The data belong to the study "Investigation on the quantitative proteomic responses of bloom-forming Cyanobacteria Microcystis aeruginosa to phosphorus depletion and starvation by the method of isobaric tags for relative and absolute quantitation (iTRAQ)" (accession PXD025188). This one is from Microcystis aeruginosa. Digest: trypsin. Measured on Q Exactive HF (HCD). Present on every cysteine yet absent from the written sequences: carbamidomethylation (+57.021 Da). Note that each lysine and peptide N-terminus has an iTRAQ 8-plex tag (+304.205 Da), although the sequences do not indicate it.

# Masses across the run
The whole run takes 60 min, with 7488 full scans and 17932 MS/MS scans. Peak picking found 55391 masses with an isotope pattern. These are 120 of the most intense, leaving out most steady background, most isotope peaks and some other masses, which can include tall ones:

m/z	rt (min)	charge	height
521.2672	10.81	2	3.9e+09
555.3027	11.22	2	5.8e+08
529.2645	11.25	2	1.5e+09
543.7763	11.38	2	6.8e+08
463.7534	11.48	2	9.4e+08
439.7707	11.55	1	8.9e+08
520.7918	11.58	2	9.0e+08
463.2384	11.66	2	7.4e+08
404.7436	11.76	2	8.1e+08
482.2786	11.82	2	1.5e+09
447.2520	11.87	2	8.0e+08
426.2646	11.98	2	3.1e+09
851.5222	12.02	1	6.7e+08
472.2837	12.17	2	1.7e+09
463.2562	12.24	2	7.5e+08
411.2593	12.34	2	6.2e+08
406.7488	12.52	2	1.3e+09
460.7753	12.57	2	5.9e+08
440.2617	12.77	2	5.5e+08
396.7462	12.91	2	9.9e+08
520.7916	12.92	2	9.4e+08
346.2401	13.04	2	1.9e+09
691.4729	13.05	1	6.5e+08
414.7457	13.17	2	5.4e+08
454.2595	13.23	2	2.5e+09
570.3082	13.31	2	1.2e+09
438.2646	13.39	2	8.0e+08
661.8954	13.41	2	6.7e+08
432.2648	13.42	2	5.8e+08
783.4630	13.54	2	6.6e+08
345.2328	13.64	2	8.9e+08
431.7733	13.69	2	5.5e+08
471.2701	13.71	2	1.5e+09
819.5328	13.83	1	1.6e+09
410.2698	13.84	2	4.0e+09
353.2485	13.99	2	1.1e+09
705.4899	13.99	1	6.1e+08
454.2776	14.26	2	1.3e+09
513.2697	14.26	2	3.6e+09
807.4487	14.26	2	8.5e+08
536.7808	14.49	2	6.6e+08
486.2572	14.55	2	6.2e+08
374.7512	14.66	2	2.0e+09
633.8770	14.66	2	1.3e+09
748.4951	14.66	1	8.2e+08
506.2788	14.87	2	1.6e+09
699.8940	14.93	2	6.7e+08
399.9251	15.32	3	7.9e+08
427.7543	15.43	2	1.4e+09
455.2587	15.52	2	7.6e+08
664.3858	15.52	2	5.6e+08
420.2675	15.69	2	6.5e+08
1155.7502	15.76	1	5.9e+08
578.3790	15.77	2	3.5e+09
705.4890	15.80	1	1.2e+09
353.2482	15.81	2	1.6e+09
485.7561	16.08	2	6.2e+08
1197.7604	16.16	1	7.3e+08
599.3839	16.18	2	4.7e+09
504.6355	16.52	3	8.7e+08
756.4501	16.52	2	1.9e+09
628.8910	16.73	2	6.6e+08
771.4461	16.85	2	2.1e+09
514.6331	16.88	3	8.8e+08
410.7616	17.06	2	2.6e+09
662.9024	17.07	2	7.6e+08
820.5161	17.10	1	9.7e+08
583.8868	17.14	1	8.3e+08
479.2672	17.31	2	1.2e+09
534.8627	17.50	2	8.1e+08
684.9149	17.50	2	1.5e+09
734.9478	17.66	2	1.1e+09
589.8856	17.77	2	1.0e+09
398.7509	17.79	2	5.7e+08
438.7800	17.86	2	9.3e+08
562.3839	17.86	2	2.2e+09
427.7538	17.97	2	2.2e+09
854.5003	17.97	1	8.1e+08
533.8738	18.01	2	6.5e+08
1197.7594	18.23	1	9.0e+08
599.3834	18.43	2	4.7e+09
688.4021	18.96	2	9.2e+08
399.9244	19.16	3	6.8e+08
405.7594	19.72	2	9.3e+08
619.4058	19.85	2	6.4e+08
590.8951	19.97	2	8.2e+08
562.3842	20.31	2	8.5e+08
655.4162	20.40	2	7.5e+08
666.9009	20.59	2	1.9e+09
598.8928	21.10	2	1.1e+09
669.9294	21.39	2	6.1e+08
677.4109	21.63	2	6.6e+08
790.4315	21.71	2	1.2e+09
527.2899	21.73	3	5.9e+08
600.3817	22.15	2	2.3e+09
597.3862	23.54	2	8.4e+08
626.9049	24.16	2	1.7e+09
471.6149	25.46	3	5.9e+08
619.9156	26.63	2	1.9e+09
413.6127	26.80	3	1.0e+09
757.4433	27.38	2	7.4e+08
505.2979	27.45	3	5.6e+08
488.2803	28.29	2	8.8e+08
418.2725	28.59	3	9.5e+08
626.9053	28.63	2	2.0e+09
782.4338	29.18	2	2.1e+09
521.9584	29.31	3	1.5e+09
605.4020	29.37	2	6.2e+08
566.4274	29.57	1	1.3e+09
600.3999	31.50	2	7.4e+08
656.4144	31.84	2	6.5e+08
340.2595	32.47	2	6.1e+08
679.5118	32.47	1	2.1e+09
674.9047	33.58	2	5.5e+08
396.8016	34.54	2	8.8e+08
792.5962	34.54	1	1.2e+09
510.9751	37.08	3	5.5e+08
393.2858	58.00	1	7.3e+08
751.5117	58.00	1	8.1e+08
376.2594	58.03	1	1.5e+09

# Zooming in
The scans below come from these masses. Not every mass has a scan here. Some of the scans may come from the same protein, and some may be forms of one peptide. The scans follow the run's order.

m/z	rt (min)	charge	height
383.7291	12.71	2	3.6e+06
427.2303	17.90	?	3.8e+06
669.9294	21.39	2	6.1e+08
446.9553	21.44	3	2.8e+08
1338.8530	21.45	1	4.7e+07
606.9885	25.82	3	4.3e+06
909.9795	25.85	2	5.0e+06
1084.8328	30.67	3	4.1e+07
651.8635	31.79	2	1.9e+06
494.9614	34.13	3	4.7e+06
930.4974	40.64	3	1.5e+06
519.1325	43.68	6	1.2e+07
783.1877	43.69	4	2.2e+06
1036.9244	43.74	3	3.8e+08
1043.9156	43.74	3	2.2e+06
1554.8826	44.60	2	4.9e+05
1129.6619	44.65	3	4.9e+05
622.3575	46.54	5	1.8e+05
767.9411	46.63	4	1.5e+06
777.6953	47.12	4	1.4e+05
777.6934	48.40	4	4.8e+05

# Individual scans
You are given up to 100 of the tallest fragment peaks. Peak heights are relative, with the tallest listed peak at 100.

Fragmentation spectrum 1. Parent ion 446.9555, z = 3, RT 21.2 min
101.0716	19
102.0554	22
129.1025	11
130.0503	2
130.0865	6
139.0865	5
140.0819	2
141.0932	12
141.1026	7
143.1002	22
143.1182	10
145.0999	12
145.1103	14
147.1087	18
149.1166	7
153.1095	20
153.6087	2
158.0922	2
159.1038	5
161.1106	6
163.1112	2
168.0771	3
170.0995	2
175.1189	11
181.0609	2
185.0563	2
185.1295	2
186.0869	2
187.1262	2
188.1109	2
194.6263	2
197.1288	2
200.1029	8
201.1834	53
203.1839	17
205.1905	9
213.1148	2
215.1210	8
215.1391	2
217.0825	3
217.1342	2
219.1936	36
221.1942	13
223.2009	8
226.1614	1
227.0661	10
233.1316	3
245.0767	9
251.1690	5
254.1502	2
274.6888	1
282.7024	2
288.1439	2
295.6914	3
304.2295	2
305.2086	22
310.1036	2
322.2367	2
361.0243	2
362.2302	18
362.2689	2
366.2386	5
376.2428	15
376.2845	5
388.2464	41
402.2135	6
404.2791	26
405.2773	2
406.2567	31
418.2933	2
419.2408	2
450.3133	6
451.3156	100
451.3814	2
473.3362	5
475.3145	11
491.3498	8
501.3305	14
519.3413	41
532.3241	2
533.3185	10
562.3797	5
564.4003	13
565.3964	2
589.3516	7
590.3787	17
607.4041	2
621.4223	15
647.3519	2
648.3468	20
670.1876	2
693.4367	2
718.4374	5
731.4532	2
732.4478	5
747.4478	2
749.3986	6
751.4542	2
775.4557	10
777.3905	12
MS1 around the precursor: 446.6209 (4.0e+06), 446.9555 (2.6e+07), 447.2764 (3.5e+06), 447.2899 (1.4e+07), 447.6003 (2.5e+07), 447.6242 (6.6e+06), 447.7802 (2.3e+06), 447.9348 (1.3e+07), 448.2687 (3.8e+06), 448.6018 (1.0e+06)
Proposed sequence: TLAQGLK - strong, 95%
Source protein: Cytochrome b6-f complex iron-sulfur subunit (petC, B0JXB7)
Ions assigned:
  451.3156 y1+
  519.3413 b2+
  406.2567 b1+
  305.2086 whole tag
  101.0716 imm Q
  590.3787 b3+
  621.4223 y3+
  501.3305 b2-H2O+
  564.4003 y2+
  775.4557 b5+
  491.3498 a2+
  732.4478 y4-NH3+
  718.4374 b4+
  562.3797 a3+
  282.7024 y2++
  226.1614 y1++

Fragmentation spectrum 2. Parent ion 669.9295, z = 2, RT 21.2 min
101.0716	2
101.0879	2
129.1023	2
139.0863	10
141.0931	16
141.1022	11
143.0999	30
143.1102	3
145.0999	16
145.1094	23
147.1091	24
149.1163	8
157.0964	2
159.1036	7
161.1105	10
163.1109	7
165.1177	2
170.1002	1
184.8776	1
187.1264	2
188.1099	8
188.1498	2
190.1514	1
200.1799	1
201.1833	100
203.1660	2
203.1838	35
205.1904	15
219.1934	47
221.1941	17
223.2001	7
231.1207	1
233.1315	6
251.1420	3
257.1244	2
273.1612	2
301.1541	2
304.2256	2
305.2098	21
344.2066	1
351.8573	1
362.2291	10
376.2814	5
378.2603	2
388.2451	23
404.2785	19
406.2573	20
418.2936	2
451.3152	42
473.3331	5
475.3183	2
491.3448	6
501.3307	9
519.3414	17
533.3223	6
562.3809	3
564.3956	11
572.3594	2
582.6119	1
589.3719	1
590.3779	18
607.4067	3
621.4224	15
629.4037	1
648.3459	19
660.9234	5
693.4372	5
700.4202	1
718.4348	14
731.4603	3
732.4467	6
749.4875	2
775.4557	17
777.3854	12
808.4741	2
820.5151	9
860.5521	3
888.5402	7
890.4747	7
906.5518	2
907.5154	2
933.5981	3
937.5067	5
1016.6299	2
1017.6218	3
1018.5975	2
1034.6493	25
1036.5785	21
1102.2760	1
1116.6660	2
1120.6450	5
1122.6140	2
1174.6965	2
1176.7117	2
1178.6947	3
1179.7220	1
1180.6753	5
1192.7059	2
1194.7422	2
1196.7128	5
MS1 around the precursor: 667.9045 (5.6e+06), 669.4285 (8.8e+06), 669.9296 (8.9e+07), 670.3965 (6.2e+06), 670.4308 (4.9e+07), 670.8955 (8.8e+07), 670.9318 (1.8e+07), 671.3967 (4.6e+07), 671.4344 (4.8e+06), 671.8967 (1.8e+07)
Same neutral mass as scan 1, in a different charge state and at about the same time. The peaks in common include that scan's b1+, b2+, b3+, b4+, b5+, y1+, y2+ and y3+.
Proposed sequence: TLAQGLK - very strong, 98%
Source protein: Cytochrome b6-f complex iron-sulfur subunit (petC, B0JXB7)
Ions assigned:
  451.3152 y1+
  305.2098 whole tag
  406.2573 b1+
  590.3779 b3+
  519.3414 b2+
  775.4557 b5+
  621.4224 y3+
  718.4348 b4+
  564.3956 y2+
  820.5151 y5+
  501.3307 b2-H2O+
  888.5402 b6+
  491.3448 a2+
  732.4467 y4-NH3+
  660.9234 precursor-H2O++
  933.5981 y6+
  562.3809 a3+
  101.0716 imm Q
  257.1244 int(AQG)
  378.2603 a1+
  700.4202 b4-H2O+

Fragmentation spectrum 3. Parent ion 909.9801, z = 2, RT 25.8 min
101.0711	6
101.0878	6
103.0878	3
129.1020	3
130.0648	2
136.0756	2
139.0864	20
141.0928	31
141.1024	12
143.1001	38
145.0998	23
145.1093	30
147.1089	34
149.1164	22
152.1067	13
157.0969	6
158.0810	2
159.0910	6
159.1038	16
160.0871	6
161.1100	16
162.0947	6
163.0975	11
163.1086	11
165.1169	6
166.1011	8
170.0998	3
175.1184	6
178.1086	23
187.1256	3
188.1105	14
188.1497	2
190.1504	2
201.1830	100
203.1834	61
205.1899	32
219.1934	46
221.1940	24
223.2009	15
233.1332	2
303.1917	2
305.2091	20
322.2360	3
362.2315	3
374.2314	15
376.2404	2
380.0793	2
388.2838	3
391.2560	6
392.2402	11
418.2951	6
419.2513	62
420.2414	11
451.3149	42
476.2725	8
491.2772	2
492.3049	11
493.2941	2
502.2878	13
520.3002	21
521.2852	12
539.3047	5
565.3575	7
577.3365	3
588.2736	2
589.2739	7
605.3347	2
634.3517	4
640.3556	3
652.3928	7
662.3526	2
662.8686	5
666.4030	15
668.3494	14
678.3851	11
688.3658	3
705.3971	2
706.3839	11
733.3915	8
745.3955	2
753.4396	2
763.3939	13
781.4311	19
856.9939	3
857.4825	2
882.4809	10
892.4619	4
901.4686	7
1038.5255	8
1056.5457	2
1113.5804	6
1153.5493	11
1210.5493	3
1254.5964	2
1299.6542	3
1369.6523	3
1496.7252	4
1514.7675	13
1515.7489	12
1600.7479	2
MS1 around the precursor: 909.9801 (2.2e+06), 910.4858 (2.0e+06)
Proposed sequence: NTWGFQDTNK - very strong, 98%
Source protein: S-layer region-like (MAE_31270, B0JL10)
Ions assigned:
  419.2513 b1+
  451.3149 y1+
  520.3002 b2+
  305.2091 whole tag
  781.4311 y4+
  666.4030 y3+
  763.3939 b4+
  502.2878 b2-H2O+
  1153.5493 b7+
  678.3851 a3+
  492.3049 a2+
  706.3839 b3+
  1038.5255 b6+
  565.3575 y2+
  901.4686 precursor-NH3++
  1113.5804 y7+
  391.2560 a1+
  159.0910 imm W
  101.0711 imm Q
  892.4619 b5-H2O+
  1299.6542 y8+
  688.3658 b3-H2O+
  745.3955 b4-H2O+
  1254.5964 b8+
  1056.5457 y6+

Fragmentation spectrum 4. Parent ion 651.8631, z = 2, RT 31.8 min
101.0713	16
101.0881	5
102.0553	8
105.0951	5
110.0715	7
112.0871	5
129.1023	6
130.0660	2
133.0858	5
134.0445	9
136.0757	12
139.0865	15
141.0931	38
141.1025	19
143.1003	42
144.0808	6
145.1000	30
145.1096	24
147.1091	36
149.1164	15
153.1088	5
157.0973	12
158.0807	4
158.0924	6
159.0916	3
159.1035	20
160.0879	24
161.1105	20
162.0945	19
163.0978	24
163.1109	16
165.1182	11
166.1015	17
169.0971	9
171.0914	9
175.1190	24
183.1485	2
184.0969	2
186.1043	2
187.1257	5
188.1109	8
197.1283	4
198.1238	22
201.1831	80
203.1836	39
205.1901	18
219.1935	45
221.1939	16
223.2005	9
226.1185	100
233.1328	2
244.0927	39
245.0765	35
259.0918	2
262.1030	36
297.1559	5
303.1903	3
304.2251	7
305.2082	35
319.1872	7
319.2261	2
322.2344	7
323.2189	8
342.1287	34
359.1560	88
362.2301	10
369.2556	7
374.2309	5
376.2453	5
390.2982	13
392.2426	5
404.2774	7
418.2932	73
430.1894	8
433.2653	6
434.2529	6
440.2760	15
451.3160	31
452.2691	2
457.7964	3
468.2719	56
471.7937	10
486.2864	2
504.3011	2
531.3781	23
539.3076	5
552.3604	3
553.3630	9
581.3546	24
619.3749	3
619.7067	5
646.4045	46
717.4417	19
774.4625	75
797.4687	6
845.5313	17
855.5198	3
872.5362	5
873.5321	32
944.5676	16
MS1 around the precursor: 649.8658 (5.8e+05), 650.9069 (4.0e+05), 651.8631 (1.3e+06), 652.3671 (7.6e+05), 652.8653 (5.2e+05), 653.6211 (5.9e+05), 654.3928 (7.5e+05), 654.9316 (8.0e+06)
Proposed sequence: LLDAGVAPQD - very strong, 99%
Source protein: Photosystem I P700 chlorophyll a apoprotein A1 (psaA, B0JUY0)
Ions assigned:
  359.1560 y3+
  774.4625 b5+
  418.2932 b1+
  646.4045 b3+
  244.0927 y2-H2O+
  262.1030 y2+
  245.0765 y2-NH3+
  342.1287 y3-NH3+
  873.5321 b6+
  531.3781 b2+
  717.4417 b4+
  845.5313 a6+
  101.0713 imm Q
  944.5676 b7+
  390.2982 a1+
  134.0445 y1+
  430.1894 y4+
  297.1559 int(APQ)
  855.5198 b6-H2O+

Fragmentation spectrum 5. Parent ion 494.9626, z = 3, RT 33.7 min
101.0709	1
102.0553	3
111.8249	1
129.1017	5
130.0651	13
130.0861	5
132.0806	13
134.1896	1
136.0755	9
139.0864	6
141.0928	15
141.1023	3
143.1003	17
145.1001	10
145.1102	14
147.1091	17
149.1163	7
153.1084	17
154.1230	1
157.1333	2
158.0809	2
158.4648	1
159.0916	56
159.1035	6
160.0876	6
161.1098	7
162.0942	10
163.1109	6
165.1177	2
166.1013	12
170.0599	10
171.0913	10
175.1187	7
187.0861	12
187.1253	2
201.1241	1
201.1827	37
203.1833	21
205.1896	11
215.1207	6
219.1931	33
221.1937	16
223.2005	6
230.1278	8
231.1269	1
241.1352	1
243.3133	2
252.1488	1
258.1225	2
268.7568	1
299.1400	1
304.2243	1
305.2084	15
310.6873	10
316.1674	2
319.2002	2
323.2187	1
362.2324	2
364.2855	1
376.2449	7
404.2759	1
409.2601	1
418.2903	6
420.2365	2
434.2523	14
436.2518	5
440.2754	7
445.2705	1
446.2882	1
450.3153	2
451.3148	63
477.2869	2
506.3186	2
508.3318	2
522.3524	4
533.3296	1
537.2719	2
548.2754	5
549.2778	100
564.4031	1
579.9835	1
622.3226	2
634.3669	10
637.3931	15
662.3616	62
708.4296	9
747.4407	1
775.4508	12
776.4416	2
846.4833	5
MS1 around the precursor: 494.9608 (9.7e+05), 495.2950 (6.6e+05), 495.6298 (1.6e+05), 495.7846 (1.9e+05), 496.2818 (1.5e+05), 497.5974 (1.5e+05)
Proposed sequence: EDLIAWK - strong, 95%
Source protein: S-layer region-like (MAE_31270, B0JL10)
Ions assigned:
  549.2778 b2+
  451.3148 y1+
  662.3616 b3+
  159.0916 imm W
  305.2084 whole tag
  637.3931 y2+
  434.2523 b1+
  775.4508 b4+
  634.3669 a3+
  310.6873 y2-NH3++
  708.4296 y3+
  230.1278 int(AW-CO)
  846.4833 b5+
  102.0553 imm E
  258.1225 int(AW)
  319.2002 y2++

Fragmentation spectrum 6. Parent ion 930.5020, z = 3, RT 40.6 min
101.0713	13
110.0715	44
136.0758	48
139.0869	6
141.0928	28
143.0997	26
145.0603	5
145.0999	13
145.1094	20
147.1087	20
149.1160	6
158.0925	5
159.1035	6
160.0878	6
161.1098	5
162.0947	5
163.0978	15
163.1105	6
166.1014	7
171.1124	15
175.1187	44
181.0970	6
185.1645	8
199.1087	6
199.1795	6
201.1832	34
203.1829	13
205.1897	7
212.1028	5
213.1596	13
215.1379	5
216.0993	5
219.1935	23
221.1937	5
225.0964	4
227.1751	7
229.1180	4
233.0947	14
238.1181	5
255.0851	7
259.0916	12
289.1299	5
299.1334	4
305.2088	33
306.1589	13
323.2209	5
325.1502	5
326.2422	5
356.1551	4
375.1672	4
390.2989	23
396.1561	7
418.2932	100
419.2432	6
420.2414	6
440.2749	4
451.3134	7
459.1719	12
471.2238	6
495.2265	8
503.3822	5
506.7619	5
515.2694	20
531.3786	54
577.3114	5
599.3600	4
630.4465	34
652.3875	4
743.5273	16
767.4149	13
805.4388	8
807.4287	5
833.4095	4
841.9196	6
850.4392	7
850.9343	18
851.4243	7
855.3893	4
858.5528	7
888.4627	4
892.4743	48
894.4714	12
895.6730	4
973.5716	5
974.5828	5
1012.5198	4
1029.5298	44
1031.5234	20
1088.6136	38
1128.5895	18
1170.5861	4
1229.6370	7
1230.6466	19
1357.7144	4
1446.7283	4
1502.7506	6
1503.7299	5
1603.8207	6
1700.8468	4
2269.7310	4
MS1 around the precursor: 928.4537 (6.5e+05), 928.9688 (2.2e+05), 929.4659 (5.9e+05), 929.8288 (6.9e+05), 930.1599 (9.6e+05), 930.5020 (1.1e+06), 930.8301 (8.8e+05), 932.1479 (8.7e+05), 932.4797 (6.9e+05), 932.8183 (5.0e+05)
Proposed sequence: IIVLDDDPTGSQTVHSCLLLMR at M+2 - moderate, 75%; or IIVLDDDPTGSQ(+0.98)TVHSCLLLMR at M+1 - very weak, 25%
The 1 Da shift has two readings: isotope or deamidation.
Source protein: Hrp-dependent type III effector protein (MAE_38990, B0JPZ7)
Ions assigned (top candidate):
  418.2932 b1+
  531.3786 b2+
  892.4743 y7+
  110.0715 imm H
  175.1187 y1+
  1029.5298 y8+
  1088.6136 b7+
  630.4465 b3+
  305.2088 whole tag
  390.2989 a1+
  515.2694 y8++
  1230.6466 y10+ iso1
  1128.5895 y9+
  850.9343 y15++ iso1
  743.5273 b4+
  171.1124 int(PT-CO)
  306.1589 y2+
  213.1596 int(IV)
  101.0713 imm Q
  459.1719 int(LDDD)
  805.4388 y6+
  185.1645 int(IV-CO)
  850.4392 y15++
  858.5528 b5+
  1229.6370 y10+
  227.1751 int(LL)
  419.2432 y3+
  181.0970 int(PT-H2O)
  199.1087 int(PT)
  199.1795 int(LL-CO)
  841.9196 y15-NH3++
  289.1299 y2-NH3+
  506.7619 y8-NH3++
  158.0925 y1-NH3+
  326.2422 int(IVL)
  503.3822 a2+
  216.0993 int(SQ)
  974.5828 b6+ iso1
  973.5716 b6+
  145.0603 int(GS)
  1012.5198 y8-NH3+
  225.0964 int(HS)
  229.1180 int(LD)
  1357.7144 y11+

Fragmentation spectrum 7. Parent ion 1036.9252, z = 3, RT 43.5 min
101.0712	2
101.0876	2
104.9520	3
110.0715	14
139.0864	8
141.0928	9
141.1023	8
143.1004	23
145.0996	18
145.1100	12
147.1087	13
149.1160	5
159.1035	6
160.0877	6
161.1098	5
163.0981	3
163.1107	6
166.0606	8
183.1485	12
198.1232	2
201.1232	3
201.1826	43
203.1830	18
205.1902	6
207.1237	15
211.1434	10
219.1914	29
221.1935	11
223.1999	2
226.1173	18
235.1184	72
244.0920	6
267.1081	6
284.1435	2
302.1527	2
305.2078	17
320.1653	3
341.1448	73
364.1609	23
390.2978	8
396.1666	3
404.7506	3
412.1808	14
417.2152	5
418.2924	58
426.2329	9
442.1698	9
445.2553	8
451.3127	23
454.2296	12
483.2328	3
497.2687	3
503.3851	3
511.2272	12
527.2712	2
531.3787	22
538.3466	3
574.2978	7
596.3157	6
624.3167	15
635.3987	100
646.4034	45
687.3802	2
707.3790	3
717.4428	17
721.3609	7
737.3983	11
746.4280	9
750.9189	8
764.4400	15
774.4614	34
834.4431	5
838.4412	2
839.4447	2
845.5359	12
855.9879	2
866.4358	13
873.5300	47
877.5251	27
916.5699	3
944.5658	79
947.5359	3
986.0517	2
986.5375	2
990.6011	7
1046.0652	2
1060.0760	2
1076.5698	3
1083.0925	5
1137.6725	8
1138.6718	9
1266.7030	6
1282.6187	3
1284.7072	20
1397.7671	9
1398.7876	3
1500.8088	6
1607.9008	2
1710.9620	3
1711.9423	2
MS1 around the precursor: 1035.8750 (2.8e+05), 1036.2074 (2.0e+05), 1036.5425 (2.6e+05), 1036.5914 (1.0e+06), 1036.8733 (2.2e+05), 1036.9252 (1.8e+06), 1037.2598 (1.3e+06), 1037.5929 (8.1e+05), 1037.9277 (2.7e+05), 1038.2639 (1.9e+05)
Proposed sequence: LLDAGVAPQDIPLPHEFILEPSK at M+1 - very strong, 99%
Source protein: Photosystem I P700 chlorophyll a apoprotein A1 (psaA, B0JUY0)
Ions assigned:
  635.3987 y3+
  944.5658 b7+
  341.1448 int(PQD)
  235.1184 int(PH)
  418.2924 b1+
  873.5300 b6+
  646.4034 b3+
  774.4614 b5+
  877.5251 y5+
  451.3127 y1+
  364.1609 int(PHE)
  531.3787 b2+
  1284.7072 b10+
  226.1173 int(PQ)
  305.2078 whole tag
  717.4428 b4+
  207.1237 int(PH-CO)
  764.4400 y4+
  412.1808 int(APQD)
  110.0715 imm H
  183.1485 int(IP-CO)
  454.2296 int(PQDI)
  845.5359 a6+
  511.2272 int(PHEF)
  737.3983 int(PHEFIL)
  211.1434 int(IP)
  746.4280 y4-H2O+
  1138.6718 y7+ iso1
  1397.7671 b11+
  750.9189 y10++
  390.2978 a1+
  1137.6725 y7+
  445.2553 int(PLPH)
  721.3609 int(PLPHEF)
  990.6011 y6+
  574.2978 int(PLPHE)
  1266.7030 y8+
  244.0920 int(QD)
  1500.8088 y10+
  267.1081 int(HE)
  538.3466 y2+
  503.3851 a2+
  916.5699 a7+
  1710.9620 y12+
  1607.9008 b13+
  101.0712 imm Q
  986.0517 b16++
  198.1232 int(PQ-CO)
  855.9879 y12++

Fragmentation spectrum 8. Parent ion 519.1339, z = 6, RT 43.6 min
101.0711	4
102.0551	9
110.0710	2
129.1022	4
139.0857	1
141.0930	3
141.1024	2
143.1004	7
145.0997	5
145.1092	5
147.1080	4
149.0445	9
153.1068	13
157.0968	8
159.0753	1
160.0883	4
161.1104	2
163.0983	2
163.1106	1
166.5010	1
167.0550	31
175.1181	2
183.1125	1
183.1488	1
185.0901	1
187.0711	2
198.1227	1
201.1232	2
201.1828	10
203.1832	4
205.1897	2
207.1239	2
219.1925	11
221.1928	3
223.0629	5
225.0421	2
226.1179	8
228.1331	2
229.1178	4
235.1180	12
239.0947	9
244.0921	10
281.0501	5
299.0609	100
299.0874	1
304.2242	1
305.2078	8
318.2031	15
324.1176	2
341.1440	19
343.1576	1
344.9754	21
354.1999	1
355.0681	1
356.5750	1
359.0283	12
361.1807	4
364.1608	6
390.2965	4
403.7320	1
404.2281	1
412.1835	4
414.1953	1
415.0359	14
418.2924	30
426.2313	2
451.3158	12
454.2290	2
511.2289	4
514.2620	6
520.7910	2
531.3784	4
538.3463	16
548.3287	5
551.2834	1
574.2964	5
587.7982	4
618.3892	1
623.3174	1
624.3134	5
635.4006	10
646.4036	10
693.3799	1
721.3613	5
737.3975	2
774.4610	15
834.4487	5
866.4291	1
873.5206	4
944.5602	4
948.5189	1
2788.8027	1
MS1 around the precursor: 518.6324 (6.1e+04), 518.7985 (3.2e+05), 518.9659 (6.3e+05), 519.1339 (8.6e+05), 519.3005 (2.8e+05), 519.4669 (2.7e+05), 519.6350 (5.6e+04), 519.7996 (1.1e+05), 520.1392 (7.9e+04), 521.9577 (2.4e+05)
Proposed sequence: LLDAGVAPQDIPLPHEFILEPSK at M+2 - strong, 90%
Source protein: Photosystem I P700 chlorophyll a apoprotein A1 (psaA, B0JUY0)
Ions assigned:
  418.2924 b1+
  341.1440 int(PQD)
  538.3463 y2+
  318.2031 y3++
  774.4610 b5+
  451.3158 y1+
  244.0921 int(DAG)
  635.4006 y3+
  646.4036 b3+
  102.0551 imm E
  305.2078 whole tag
  364.1608 int(PHE)
  721.3613 int(PLPHEF)
  624.3134 int(PHEFI)
  574.2964 int(PLPHE)
  101.0711 imm Q
  873.5206 b6+
  944.5602 b7+
  511.2289 int(PHEF)
  531.3784 b2+
  390.2965 a1+
  454.2290 int(PQDI)
  737.3975 int(PHEFIL)
  228.1331 int(AGV)
  110.0710 imm H
  343.1576 int(DAGV)
  693.3799 y9-H2O++

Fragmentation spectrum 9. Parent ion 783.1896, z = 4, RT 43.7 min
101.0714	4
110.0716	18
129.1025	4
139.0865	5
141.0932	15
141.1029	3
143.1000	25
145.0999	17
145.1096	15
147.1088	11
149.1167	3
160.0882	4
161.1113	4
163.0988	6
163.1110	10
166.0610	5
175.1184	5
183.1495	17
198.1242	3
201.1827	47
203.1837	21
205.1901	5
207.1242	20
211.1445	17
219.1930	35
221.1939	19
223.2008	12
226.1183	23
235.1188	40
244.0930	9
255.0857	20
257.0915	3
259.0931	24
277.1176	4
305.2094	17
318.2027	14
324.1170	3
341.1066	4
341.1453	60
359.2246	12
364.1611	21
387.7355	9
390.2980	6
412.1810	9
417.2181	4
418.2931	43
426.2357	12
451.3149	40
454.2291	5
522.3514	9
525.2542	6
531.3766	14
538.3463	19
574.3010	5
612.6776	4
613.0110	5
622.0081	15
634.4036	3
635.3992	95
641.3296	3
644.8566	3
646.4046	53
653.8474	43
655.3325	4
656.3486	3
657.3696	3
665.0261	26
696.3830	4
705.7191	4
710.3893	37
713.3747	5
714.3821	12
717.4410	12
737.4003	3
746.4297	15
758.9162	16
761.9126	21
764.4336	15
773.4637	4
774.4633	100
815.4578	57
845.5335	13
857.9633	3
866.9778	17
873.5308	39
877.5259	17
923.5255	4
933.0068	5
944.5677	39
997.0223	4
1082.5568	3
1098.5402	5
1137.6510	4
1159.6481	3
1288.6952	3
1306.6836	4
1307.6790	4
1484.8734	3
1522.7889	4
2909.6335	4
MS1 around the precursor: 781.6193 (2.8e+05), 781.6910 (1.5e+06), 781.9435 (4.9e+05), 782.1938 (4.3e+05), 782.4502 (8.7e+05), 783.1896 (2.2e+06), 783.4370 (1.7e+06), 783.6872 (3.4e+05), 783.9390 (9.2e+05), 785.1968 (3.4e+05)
Relative to scan 4, this peptide measures about 1827.02 Da heavier. The peaks in common include that scan's b1+, b2+, b3+, b4+, b5+, b6+ and b7+.
Proposed sequence: LLDAGVAPQDIPLPHEFILEPSK and a sodium ion in place of a proton (+21.982 Da), position not fixed by the fragments - strong, 90%
Source protein: Photosystem I P700 chlorophyll a apoprotein A1 (psaA, B0JUY0)
Ions assigned:
  774.4633 b5+
  635.3992 y3+
  341.1453 int(PQD)
  646.4046 b3+
  418.2931 b1+
  451.3149 y1+
  873.5308 b6+
  944.5677 b7+
  761.9126 y10++
  538.3463 y2+
  110.0716 imm H
  877.5259 y5+
  866.9778 y12++
  305.2094 whole tag
  746.4297 y4-H2O+
  764.4336 y4+
  318.2027 y3++
  531.3766 b2+
  845.5335 a6+
  717.4410 b4+
  412.1810 int(E(+21.98)FI)
  244.0930 int(DAG)
  390.2980 a1+
  454.2291 int(PQDI)
  713.3747 y9++
  997.0223 b16++
  923.5255 y13++
  101.0714 imm Q
  644.8566 y8++
  1288.6952 y8+
  857.9633 y12-H2O++

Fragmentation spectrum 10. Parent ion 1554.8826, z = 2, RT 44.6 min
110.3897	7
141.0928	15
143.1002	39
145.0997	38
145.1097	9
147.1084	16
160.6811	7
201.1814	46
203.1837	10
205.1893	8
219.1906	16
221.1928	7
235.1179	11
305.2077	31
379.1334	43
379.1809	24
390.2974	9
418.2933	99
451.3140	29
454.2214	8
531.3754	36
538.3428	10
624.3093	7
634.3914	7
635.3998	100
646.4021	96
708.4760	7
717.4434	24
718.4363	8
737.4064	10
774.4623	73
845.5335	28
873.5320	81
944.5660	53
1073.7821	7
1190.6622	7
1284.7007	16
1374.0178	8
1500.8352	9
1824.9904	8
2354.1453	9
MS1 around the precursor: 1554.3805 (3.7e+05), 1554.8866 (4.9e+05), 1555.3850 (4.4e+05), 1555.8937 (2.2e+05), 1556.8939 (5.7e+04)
Proposed sequence: LLDAGVAPQDIPLPHEFILEPSK at M+1 - very strong, 99%
Source protein: Photosystem I P700 chlorophyll a apoprotein A1 (psaA, B0JUY0)
Ions assigned:
  635.3998 y3+
  418.2933 b1+
  646.4021 b3+
  873.5320 b6+
  774.4623 b5+
  944.5660 b7+
  531.3754 b2+
  451.3140 y1+
  845.5335 a6+
  717.4434 b4+
  1284.7007 b10+
  235.1179 int(PH)
  538.3428 y2+
  390.2974 a1+
  1500.8352 y10+
  1824.9904 b15-NH3+
  624.3093 int(PHEFI)

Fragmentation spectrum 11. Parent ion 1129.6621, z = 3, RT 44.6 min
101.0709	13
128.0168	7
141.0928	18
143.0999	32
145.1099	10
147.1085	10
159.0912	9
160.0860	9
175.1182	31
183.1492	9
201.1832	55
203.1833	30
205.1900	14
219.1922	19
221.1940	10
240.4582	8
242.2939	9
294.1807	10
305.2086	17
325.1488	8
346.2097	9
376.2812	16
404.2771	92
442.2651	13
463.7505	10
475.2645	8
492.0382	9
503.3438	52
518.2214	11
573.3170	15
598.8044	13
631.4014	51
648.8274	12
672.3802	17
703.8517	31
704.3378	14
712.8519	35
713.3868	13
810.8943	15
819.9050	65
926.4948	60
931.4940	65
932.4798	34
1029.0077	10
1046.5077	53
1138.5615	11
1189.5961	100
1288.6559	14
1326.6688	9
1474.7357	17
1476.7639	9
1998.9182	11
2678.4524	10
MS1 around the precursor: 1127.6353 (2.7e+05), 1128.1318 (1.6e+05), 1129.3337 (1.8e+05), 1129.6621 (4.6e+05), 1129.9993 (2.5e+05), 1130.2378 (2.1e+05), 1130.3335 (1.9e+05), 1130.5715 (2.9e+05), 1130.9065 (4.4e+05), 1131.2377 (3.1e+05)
Proposed sequence: VVQPLTLNQAIELALKN(+0.98)NQTLQTAR at M+1 - moderate, 65%; or VVQPLTLNQAIELALKNNQTLQTAR at M+2 - very weak, 10%
The 1 Da shift has two readings: isotope or deamidation.
Source protein: Outer membrane efflux protein (MAE_14730, B0JUA7), if the peptide is right
Ions assigned (top candidate):
  404.2771 b1+
  931.4940 y8+
  1046.5077 y9+
  503.3438 b2+
  631.4014 b3+
  175.1182 y1+
  305.2086 whole tag
  672.3802 y6-NH3+
  376.2812 a1+
  101.0709 imm Q
  442.2651 int(LTLN)
  475.2645 y4+

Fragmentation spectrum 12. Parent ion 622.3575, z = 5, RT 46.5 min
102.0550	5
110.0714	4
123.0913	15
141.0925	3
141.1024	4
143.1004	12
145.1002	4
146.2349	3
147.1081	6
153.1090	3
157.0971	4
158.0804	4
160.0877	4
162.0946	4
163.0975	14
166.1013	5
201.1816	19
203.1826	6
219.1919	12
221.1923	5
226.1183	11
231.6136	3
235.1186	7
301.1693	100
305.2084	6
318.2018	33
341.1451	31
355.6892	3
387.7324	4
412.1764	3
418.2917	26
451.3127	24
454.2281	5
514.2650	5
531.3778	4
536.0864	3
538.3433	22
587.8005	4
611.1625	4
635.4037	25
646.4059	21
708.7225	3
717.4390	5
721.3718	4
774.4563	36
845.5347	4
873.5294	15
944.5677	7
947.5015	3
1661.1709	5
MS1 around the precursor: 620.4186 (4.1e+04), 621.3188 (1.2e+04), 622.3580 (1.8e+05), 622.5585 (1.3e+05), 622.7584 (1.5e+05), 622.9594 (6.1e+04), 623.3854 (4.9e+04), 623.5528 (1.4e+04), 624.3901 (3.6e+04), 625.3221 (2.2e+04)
Against scan 9, the neutral mass is about 21.98 Da lighter. The peaks in common include scan 9's b4+, b5+, b6+, b7+, y1+, y2+, y3+ and y3++.
Proposed sequence: LLDAGVAPQDIPLPHEFILEPSK - strong, 90%
Source protein: Photosystem I P700 chlorophyll a apoprotein A1 (psaA, B0JUY0)
Ions assigned:
  774.4563 b5+
  318.2018 y3++
  341.1451 int(PQD)
  418.2917 b1+
  635.4037 y3+
  451.3127 y1+
  538.3433 y2+
  646.4059 b3+
  873.5294 b6+
  944.5677 b7+
  305.2084 whole tag
  102.0550 imm E
  454.2281 int(PQDI)
  717.4390 b4+
  845.5347 a6+
  531.3778 b2+
  110.0714 imm H
  412.1764 int(APQD)

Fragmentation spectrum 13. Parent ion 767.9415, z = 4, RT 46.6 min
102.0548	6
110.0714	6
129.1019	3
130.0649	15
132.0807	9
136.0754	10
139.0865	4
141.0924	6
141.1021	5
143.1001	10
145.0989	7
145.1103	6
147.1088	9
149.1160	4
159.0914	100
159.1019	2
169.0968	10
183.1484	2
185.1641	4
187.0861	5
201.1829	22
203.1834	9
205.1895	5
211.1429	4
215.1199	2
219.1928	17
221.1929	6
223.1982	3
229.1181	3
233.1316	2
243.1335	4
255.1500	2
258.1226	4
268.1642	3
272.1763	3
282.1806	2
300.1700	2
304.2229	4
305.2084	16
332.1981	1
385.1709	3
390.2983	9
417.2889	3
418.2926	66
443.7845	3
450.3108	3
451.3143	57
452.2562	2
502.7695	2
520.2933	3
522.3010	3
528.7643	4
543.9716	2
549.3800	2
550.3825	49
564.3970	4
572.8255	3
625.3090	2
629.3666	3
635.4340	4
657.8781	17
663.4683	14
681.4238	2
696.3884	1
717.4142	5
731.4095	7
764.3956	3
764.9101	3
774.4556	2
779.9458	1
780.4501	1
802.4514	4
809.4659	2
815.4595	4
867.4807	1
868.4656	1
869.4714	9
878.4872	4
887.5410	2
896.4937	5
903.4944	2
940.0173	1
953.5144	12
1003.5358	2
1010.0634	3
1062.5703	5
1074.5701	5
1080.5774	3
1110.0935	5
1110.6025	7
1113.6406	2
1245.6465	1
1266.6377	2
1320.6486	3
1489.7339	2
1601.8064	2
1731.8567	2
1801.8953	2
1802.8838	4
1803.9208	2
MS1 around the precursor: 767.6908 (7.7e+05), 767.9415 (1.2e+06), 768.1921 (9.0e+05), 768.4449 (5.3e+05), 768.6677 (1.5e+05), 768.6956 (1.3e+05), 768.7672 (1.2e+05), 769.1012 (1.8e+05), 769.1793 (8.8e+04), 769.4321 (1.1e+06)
Proposed sequence: IPTADTPLYNHPLPAIEAWLVK at M+1 - very strong, 99%
Source protein: DUF3143 domain-containing protein (MAE_10070, B0JRS9)
Ions assigned:
  159.0914 imm W
  418.2926 b1+
  451.3143 y1+
  550.3825 y2+
  305.2084 whole tag
  663.4683 y3+
  953.5144 b15++
  136.0754 imm Y
  169.0968 int(PA)
  390.2983 a1+
  869.4714 b13++
  1110.6025 b18++ iso1
  110.0714 imm H
  102.0548 imm E
  1074.5701 b17++
  141.1021 int(PA-CO)
  1110.0935 b18++
  243.1335 int(IE)
  802.4514 b5+
  258.1226 int(AW)
  211.1429 int(PL)
  385.1709 int(PTAD)
  1010.0634 b16++
  764.3956 b11++
  183.1484 int(PL-CO)
  300.1700 int(WL)
  282.1806 int(LPA)
  903.4944 b6+
  1113.6406 b8+
  774.4556 a5+

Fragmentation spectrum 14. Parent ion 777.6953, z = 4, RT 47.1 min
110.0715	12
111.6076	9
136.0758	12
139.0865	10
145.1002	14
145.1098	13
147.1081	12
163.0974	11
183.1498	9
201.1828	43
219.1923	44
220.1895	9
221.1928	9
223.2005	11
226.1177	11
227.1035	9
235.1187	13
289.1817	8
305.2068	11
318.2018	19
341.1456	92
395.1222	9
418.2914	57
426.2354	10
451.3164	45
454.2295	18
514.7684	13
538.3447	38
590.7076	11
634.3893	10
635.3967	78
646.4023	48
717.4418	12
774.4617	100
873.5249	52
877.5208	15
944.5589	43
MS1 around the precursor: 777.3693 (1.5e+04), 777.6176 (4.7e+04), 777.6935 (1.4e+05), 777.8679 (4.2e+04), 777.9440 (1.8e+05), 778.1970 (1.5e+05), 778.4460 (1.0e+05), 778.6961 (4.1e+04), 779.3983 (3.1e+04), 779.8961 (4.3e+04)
The same neutral mass as scan 12, at another charge. Recurring here: scan 12's b4+, b5+, b6+, b7+, y1+, y2+, y3+ and y3++.
Proposed sequence: LLDAGVAPQDIPLPHEFILEPSK - strong, 90%
Source protein: Photosystem I P700 chlorophyll a apoprotein A1 (psaA, B0JUY0)
Ions assigned:
  774.4617 b5+
  635.3967 y3+
  418.2914 b1+
  873.5249 b6+
  646.4023 b3+
  451.3164 y1+
  944.5589 b7+
  538.3447 y2+
  318.2018 y3++
  877.5208 y5+
  235.1187 int(PH)
  110.0715 imm H
  717.4418 b4+
  226.1177 int(PQ)
  305.2068 whole tag

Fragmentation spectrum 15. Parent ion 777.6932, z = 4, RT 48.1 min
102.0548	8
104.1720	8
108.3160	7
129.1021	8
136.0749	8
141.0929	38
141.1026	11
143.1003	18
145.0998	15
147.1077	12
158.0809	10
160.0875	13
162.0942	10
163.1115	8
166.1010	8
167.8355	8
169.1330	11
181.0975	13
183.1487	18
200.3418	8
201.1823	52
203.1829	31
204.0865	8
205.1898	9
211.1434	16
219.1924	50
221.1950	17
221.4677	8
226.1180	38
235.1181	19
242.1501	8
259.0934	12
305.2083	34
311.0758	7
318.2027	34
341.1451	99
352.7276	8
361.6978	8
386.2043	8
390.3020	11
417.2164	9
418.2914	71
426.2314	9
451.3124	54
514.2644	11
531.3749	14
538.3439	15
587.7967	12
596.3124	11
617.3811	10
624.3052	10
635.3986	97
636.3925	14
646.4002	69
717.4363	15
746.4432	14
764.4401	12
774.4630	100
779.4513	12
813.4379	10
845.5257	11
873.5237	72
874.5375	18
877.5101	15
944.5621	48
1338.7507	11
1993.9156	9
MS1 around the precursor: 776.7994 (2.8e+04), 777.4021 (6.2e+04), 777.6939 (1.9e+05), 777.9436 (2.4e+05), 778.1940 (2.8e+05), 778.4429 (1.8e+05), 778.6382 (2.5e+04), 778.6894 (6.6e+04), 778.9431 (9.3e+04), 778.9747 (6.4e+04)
The same neutral mass as scan 12, in a different charge state, but 2 min later. Shared peaks include scan 12's b4+, b5+, b6+, b7+, y1+, y2+, y3+ and y3++.
Proposed sequence: LLDAGVAPQDIPLPHEFILEPSK - very strong, 99%
Source protein: Photosystem I P700 chlorophyll a apoprotein A1 (psaA, B0JUY0)
Ions assigned:
  774.4630 b5+
  635.3986 y3+
  873.5237 b6+
  418.2914 b1+
  646.4002 b3+
  451.3124 y1+
  944.5621 b7+
  226.1180 int(PQ)
  318.2027 y3++
  305.2083 whole tag
  235.1181 int(PH)
  183.1487 int(IP-CO)
  211.1434 int(IP)
  717.4363 b4+
  538.3439 y2+
  531.3749 b2+
  764.4401 y4+
  390.3020 a1+
  845.5257 a6+
  624.3052 int(PHEFI)
  617.3811 y3-H2O+
  102.0548 imm E

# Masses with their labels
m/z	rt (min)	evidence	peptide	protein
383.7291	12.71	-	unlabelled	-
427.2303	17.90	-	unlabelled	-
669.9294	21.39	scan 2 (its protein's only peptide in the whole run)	TLAQGLK	petC (rests on one peptide)
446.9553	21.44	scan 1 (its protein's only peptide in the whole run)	TLAQGLK	petC (rests on one peptide)
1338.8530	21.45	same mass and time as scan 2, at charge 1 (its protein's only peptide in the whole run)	TLAQGLK	petC (rests on one peptide)
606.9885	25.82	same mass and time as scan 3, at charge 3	NTWGFQDTNK	S-layer region-like (B0JL10)
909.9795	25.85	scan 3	NTWGFQDTNK	S-layer region-like (B0JL10)
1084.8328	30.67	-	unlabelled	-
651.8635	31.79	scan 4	LLDAGVAPQD	psaA
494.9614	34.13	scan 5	EDLIAWK	S-layer region-like (B0JL10)
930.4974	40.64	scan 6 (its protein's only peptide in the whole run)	IIVLDDDPTGSQTVHSCLLLMR at M+2 (uncertain)	Hrp-dependent type III effector protein (B0JPZ7) (rests on one peptide)
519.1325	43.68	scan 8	LLDAGVAPQDIPLPHEFILEPSK at M+2	psaA
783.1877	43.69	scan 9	LLDAGVAPQDIPLPHEFILEPSK with a sodium ion in place of a proton (+21.982 Da) (unlocalised)	psaA
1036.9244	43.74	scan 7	LLDAGVAPQDIPLPHEFILEPSK at M+1	psaA
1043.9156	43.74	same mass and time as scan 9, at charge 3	LLDAGVAPQDIPLPHEFILEPSK + a sodium ion in place of a proton (+21.982 Da) (site open)	psaA
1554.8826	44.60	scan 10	LLDAGVAPQDIPLPHEFILEPSK at M+1	psaA
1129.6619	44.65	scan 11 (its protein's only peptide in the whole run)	VVQPLTLNQAIELALKN(+0.98)NQTLQTAR at M+1 (uncertain)	Outer membrane efflux protein (B0JUA7), if the peptide is right (rests on one peptide)
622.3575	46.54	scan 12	LLDAGVAPQDIPLPHEFILEPSK	psaA
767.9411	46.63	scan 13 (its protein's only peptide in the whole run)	IPTADTPLYNHPLPAIEAWLVK at M+1	DUF3143 domain-containing protein (B0JRS9) (rests on one peptide)
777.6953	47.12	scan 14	LLDAGVAPQDIPLPHEFILEPSK	psaA
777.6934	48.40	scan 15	LLDAGVAPQDIPLPHEFILEPSK	psaA

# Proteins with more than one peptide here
- Scans 3 and 5: 2 peptides of S-layer region-like (MAE_31270, B0JL10). These scans cover residues 293-299 and 318-327 of its 400 residues.
- Scans 4, 7, 8, 9, 10, 12, 14 and 15: 2 peptides of Photosystem I P700 chlorophyll a apoprotein A1 (psaA, B0JUY0). These scans cover residues 224-246 of its 749 residues.